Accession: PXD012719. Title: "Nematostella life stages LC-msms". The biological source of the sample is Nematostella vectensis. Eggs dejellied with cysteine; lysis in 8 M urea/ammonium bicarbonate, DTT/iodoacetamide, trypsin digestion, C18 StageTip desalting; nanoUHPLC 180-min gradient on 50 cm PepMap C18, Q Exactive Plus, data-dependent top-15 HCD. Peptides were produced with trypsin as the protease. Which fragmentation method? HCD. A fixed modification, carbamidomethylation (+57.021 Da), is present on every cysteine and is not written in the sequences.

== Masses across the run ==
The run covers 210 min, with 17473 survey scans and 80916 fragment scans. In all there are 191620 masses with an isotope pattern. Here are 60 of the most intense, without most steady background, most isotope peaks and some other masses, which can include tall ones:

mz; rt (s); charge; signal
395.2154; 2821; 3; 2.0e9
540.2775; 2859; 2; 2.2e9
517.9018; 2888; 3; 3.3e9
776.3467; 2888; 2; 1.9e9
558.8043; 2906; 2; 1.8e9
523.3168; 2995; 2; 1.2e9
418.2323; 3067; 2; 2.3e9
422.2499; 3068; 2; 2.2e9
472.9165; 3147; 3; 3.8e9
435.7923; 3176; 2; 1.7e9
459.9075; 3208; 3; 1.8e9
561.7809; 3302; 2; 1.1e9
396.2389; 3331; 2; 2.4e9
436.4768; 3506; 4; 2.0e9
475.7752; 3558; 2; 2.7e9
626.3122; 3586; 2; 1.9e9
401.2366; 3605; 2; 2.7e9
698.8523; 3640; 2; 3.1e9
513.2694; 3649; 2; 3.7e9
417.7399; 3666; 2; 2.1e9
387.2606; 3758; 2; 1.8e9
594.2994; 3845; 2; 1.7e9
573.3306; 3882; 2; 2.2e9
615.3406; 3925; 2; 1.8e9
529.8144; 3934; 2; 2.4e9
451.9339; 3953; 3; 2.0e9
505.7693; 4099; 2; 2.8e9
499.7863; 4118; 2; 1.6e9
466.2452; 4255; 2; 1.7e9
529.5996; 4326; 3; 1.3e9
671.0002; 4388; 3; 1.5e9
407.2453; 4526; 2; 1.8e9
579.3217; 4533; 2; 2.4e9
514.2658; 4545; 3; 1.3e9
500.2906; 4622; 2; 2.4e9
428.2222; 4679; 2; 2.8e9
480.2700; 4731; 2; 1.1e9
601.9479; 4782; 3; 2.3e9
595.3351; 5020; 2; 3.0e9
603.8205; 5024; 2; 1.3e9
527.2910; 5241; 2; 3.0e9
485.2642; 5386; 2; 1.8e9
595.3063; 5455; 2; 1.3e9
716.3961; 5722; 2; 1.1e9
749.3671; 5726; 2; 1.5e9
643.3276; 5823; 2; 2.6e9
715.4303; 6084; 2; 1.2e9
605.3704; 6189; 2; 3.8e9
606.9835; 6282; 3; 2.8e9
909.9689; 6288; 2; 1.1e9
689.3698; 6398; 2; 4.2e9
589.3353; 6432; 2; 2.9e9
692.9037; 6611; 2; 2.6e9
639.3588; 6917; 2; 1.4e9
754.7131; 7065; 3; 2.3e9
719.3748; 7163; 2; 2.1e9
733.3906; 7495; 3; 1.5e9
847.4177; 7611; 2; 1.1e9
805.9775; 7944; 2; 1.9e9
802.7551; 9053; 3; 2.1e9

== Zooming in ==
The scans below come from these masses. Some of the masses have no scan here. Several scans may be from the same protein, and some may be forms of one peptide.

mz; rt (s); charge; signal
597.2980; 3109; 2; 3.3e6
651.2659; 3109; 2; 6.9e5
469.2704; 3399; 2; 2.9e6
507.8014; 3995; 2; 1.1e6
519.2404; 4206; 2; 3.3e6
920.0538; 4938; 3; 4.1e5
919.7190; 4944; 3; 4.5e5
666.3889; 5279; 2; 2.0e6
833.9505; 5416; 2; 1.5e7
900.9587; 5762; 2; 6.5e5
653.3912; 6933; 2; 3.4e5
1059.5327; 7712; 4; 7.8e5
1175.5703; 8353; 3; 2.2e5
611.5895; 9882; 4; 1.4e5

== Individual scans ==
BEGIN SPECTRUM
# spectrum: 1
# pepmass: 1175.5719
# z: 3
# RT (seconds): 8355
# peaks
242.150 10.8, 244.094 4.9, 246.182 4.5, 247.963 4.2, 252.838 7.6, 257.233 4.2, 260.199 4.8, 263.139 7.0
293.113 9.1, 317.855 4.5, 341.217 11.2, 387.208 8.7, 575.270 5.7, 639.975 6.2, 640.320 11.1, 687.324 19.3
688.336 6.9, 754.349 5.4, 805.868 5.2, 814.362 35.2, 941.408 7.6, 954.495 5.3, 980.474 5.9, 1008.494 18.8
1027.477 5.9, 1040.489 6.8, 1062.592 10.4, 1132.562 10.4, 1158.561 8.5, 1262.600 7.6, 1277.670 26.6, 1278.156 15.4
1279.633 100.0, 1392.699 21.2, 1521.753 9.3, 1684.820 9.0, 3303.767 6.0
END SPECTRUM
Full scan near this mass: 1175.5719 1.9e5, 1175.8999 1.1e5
Peak identities: 246.18 = y2, 980.47 = y8, 1279.63 = y11, 640.32 = y11 2+, 1392.70 = y12, 1521.75 = y13, 1684.82 = y14, 387.21 = b3, 687.32 = b5, 1027.48 = b8, 1262.60 = y11-NH3, 688.34 = y12-NH3 2+, 244.09 = NE internal, 263.14 = VY internal, 293.11 = YE internal
Top hit: ILCWNPNEQTAGNEIVYELPTTAQWSFDVK via the M+1 peak
Probability: 90%
Alternative assignments: none found

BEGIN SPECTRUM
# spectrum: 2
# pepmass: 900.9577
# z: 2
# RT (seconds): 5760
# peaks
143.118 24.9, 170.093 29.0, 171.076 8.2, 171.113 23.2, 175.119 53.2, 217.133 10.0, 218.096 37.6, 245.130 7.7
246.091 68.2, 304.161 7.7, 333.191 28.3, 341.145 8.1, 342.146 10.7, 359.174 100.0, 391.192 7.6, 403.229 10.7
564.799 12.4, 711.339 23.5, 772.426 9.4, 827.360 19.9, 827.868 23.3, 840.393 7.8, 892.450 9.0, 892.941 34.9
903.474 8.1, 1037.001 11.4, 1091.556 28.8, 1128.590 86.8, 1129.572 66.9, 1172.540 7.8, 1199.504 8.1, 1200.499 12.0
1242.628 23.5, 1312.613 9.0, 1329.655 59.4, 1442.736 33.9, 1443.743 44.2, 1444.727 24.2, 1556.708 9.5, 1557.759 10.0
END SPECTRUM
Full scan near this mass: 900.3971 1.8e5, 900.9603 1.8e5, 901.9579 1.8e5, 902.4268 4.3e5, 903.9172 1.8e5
Peak identities: 175.12 = y1, 304.16 = y2, 403.23 = y3, 772.43 = y6, 903.47 = y7, 1128.59 = y9, 564.80 = y9 2+, 1242.63 = y10, 1329.66 = y11, 1442.74 = y12, 246.09 = b2, 359.17 = b3, 1312.61 = y11-NH3, 342.15 = b3-NH3, 218.10 = a2, 892.45 = prec-NH3 2+, 245.13 = MI internal, 1443.74 = y12 M+1
Top hit: NMILSNPQMQQLVER
Probability: 99%
Alternative assignments: none found

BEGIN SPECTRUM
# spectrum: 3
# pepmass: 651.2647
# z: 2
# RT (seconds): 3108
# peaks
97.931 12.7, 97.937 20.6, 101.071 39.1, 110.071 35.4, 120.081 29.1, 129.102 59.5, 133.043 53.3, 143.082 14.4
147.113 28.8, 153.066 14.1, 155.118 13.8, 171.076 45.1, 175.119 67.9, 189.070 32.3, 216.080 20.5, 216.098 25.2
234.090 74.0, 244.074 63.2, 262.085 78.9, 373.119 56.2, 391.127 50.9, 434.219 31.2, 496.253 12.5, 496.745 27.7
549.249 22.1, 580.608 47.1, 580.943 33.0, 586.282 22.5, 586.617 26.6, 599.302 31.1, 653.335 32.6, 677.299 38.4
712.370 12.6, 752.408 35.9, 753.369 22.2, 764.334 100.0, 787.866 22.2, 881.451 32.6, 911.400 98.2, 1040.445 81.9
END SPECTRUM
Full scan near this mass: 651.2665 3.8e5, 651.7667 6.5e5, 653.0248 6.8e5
Peak identities: 175.12 = y1, 911.40 = y7, 1040.45 = y8, 262.09 = b2, 391.13 = b3, 244.07 = b2-H2O, 373.12 = b3-H2O, 234.09 = a2, 133.04 = imm C(cam)
Top hit: TCESCKM(+15.99)DVR
Probability: 85%
Alternative assignments: none found

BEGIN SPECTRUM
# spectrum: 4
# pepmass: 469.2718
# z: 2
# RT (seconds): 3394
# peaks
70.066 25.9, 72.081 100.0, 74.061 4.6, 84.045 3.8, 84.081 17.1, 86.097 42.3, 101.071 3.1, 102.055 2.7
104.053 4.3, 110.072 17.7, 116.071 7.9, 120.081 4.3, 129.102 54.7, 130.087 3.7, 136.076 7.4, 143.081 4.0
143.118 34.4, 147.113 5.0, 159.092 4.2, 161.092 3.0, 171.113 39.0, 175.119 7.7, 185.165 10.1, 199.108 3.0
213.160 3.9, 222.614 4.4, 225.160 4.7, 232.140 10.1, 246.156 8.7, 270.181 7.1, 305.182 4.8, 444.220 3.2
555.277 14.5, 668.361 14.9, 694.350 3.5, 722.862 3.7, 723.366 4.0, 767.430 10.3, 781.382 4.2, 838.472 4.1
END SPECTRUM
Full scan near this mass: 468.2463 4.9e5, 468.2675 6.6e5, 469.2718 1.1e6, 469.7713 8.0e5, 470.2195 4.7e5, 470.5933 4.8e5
Peak identities: 147.11 = y1, 305.18 = y3, 555.28 = y5, 668.36 = y6, 767.43 = y7, 838.47 = y8, 171.11 = b2, 270.18 = b3, 129.10 = y1-H2O, 130.09 = y1-NH3, 143.12 = a2, 185.17 = VL-CO internal, 213.16 = VL internal, 72.08 = imm V, 84.08 = imm K-NH3, 86.10 = imm L/I, 136.08 = imm Y
Top hit: VAVLSYSAK
Probability: 99%
Alternative assignments: none found

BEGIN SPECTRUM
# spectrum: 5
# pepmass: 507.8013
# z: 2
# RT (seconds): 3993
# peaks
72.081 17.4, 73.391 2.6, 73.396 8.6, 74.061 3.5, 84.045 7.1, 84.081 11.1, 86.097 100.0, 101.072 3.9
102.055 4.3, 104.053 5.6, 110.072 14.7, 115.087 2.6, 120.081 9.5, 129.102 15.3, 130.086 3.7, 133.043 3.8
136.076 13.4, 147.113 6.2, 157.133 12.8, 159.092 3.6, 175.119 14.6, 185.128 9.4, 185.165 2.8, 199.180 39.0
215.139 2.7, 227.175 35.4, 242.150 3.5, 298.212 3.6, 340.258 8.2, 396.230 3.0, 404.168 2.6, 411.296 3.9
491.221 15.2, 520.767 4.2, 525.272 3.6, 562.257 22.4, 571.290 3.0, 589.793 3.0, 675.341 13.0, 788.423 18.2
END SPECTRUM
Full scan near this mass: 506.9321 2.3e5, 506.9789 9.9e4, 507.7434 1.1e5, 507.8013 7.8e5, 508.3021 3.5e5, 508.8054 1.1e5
Peak identities: 175.12 = y1, 491.22 = y5, 562.26 = y6, 675.34 = y7, 788.42 = y8, 227.18 = b2, 340.26 = b3, 199.18 = a2, 157.13 = LA-CO internal, 185.13 = LA internal, 242.15 = LAG internal, 298.21 = ILA internal, 411.30 = IILA internal, 86.10 = imm L/I
Top hit: IIILAGGSDR
Probability: 99%
Alternative assignments: none found

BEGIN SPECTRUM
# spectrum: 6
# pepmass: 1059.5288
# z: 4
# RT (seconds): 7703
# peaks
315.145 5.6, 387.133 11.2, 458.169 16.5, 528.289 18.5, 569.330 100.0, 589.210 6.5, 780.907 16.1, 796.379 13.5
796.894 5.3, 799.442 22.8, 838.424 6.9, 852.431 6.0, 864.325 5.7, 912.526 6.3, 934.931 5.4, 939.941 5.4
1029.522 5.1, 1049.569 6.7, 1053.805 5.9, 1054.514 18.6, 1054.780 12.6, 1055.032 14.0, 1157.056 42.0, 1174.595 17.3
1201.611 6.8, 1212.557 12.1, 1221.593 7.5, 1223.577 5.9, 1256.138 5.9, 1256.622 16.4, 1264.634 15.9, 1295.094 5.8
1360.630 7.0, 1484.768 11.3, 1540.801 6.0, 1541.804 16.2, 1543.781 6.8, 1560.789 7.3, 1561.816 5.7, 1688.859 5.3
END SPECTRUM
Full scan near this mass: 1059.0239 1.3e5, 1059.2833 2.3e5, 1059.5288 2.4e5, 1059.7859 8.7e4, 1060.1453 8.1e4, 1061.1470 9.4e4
Peak identities: 528.29 = y5, 799.44 = y8, 912.53 = y9, 780.91 = y15 2+, 838.42 = y16 2+, 1174.60 = y22 2+, 1256.14 = y23 2+, 1543.78 = y28 2+, 1029.52 = y28 3+, 1201.61 = y33 3+, 315.15 = b2, 796.38 = b14-H2O 2+, 1054.51 = prec-H2O 4+, 1054.78 = prec-NH3 4+, 1055.03 = prec-NH3 4+ M+1
Top hit: QWQSTNTSLTPHN(+0.98)LIYPLFISDDPDGLEHIASLPGQAR via the M+2 peak
Probability: 55%
Alternative assignments: QWQSTN(+0.98)TSLTPHNLIYPLFISDDPDGLEHIASLPGQAR via the M+2 peak, 20%; QWQSTNTSLTPHNLIYPLFISDDPDGLEHIASLPGQAR via the M+3 peak, 5%; QWQ(+0.98)STNTSLTPHNLIYPLFISDDPDGLEHIASLPGQAR via the M+2 peak, 5%
The extra dalton could be deamidation or an isotope peak.

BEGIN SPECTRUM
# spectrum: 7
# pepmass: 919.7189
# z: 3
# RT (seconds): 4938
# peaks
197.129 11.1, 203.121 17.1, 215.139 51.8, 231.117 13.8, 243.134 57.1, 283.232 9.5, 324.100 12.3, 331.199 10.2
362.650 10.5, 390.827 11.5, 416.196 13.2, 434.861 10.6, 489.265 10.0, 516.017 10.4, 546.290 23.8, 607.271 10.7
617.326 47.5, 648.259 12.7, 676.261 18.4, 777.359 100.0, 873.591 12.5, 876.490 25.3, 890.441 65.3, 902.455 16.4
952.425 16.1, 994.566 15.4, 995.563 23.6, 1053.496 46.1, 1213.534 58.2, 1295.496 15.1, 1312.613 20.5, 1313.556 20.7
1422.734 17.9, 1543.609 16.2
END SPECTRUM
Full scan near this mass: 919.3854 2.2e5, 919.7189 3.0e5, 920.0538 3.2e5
Peak identities: 489.27 = y4, 546.29 = y5, 617.33 = y6, 777.36 = y7, 890.44 = y8, 1053.50 = y9, 1213.53 = y10, 607.27 = y10 2+, 1312.61 = y11, 243.13 = b2, 1543.61 = b14, 1295.50 = b12-H2O, 648.26 = b12-H2O 2+, 215.14 = a2, 203.12 = MV-CO internal, 231.12 = MV internal, 324.10 = CY internal
Top hit: LEAEGDEHCANSMVCYICAGNVEK via the M+1 peak
Probability: 90%
Alternative assignments: none found

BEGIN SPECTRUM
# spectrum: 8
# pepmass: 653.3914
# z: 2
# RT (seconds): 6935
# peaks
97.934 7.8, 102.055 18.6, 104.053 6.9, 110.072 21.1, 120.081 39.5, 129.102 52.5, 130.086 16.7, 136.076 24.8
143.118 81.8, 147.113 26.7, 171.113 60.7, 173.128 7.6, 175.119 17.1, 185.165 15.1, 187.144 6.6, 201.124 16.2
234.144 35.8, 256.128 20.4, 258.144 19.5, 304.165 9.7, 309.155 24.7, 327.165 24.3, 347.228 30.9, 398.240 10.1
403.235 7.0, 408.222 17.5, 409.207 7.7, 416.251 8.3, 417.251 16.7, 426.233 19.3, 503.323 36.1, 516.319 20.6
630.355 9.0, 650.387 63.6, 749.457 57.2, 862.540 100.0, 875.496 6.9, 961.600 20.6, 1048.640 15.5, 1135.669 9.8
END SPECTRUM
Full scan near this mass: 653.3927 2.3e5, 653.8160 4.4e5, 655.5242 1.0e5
Peak identities: 147.11 = y1, 234.14 = y2, 347.23 = y3, 503.32 = y5, 650.39 = y6, 749.46 = y7, 862.54 = y8, 961.60 = y9, 1048.64 = y10, 1135.67 = y11, 171.11 = b2, 258.14 = b3, 129.10 = y1-H2O, 130.09 = y1-NH3, 327.17 = b4-H2O, 426.23 = b5-H2O, 143.12 = a2, 173.13 = LS-CO internal, 201.12 = LS internal, 304.17 = VFG internal, 403.24 = VFGV internal, 417.25 = LVFG internal, 120.08 = imm F
Top hit: GLSSVLVFGVISK
Probability: 99%
Alternative assignments: none found

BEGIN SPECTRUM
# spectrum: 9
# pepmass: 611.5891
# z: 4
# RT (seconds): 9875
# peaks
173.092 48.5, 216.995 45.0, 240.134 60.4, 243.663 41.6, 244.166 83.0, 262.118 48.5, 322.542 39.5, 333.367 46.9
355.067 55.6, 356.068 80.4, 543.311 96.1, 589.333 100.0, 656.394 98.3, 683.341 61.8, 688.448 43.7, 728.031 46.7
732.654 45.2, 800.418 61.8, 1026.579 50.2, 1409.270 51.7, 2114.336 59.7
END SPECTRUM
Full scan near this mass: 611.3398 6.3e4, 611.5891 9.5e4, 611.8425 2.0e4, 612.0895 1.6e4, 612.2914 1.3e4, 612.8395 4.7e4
Peak identities: none
Top hit: not identified

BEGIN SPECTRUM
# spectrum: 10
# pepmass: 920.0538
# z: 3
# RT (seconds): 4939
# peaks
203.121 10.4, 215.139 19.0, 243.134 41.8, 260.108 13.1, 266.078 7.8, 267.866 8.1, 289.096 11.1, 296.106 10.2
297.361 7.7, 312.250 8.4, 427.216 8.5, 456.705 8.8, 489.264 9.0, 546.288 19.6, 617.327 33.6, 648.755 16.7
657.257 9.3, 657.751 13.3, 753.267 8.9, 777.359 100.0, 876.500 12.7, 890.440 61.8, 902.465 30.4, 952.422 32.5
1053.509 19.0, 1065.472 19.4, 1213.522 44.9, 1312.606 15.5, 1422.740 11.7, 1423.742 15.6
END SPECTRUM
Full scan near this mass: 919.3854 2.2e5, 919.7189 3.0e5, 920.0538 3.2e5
Peak identities: 489.26 = y4, 546.29 = y5, 617.33 = y6, 777.36 = y7, 890.44 = y8, 1053.51 = y9, 1312.61 = y11, 243.13 = b2, 657.26 = b12 2+, 215.14 = a2, 260.11 = VC internal, 289.10 = CAG internal
Top hit: LEAEGDEHCANSMVCYICAGNVEK via the M+2 peak
Probability: 85%
Alternative assignments: none found

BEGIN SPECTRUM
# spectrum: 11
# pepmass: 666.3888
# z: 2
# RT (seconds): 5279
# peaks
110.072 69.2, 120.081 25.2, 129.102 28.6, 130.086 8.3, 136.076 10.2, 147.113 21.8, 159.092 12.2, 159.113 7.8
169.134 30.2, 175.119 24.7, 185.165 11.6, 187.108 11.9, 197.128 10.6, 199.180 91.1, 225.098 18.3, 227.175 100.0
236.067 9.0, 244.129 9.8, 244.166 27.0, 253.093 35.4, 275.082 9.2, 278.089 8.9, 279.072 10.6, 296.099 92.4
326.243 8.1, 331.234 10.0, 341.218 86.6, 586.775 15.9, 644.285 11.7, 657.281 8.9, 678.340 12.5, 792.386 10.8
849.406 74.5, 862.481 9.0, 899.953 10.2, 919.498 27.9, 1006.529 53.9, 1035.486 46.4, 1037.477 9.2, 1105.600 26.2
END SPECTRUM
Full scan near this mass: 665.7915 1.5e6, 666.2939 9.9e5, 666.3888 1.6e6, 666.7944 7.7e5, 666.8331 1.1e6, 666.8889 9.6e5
Peak identities: 147.11 = y1, 331.23 = y3, 862.48 = y8, 919.50 = y9, 1006.53 = y10, 1105.60 = y11, 227.18 = b2, 326.24 = b3, 129.10 = y1-H2O, 130.09 = y1-NH3, 199.18 = a2, 244.13 = VSG internal, 120.08 = imm F
Top hit: LLVSGGFNNVALK
Probability: 99%
Alternative assignments: none found

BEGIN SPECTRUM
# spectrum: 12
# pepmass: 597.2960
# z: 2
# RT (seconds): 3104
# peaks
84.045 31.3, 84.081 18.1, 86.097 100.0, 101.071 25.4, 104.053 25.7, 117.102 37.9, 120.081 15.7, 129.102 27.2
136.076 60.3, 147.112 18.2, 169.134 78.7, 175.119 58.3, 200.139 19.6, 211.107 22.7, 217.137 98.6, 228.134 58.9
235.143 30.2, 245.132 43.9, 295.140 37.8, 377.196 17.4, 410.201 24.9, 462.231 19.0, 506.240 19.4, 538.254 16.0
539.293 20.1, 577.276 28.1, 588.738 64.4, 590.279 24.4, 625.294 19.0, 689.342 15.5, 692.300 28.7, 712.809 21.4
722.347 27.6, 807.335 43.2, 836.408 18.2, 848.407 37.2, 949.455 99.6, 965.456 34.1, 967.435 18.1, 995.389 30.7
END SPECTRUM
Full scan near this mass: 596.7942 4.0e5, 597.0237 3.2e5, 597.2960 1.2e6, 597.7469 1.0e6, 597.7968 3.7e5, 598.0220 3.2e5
Peak identities: 175.12 = y1, 848.41 = y7, 949.46 = y8, 245.13 = b2, 217.14 = a2, 84.05 = imm E-H2O, 86.10 = imm L/I, 101.07 = imm Q, 104.05 = imm M
Top hit: IMTSSQELER
Probability: 80%
Alternative assignments: VQEFVEENAK via the M+1 peak, 10%
The fragments do not clearly separate these candidates.

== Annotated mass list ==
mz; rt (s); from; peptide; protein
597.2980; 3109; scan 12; IMTSSQELER (uncertain); Protein transport protein Sec31A (A7S107), if the peptide is right
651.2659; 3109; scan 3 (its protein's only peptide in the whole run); TCESCKM(+15.99)DVR; beta-N-acetylhexosaminidase (A7SK38) (rests on one peptide)
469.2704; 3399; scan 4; VAVLSYSAK; Delta-aminolevulinic acid dehydratase (A7SKC3)
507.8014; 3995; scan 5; IIILAGGSDR; Uncharacterized protein (A7RHG1)
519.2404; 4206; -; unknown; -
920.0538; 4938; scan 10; LEAEGDEHCANSMVCYICAGNVEK via the M+2 peak; Protein transport protein Sec31A (A7S107)
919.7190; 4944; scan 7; LEAEGDEHCANSMVCYICAGNVEK via the M+1 peak; Protein transport protein Sec31A (A7S107)
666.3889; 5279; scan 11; LLVSGGFNNVALK; Uncharacterized protein (A7RHG1)
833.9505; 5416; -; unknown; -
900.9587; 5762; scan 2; NMILSNPQMQQLVER; Ubiquitin-like domain-containing protein (A7SUC7)
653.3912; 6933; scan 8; GLSSVLVFGVISK; Delta-aminolevulinic acid dehydratase (A7SKC3)
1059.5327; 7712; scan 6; QWQSTNTSLTPHN(+0.98)LIYPLFISDDPDGLEHIASLPGQAR via the M+2 peak (uncertain); Delta-aminolevulinic acid dehydratase (A7SKC3)
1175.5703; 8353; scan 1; ILCWNPNEQTAGNEIVYELPTTAQWSFDVK via the M+1 peak; Protein transport protein Sec31A (A7S107)
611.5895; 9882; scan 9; unknown; -

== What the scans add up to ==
- Scans 1, 7 and 10: 2 peptides of Protein transport protein Sec31A (NEMVEDRAFT_v1g100359, A7S107). These scans cover residues 286-315 and 677-700 of its 1219 residues. Scan 12 may belong here too.
- Scans 4, 6 and 8: 3 peptides of Delta-aminolevulinic acid dehydratase (NEMVEDRAFT_v1g171543, A7SKC3). These scans cover residues 20-57, 74-86 and 193-201 of its 321 residues.
- Scans 5 and 11: 2 peptides of Uncharacterized protein (NEMVEDRAFT_v1g231809, A7RHG1). These scans cover residues 60-69 and 110-122 of its 299 residues.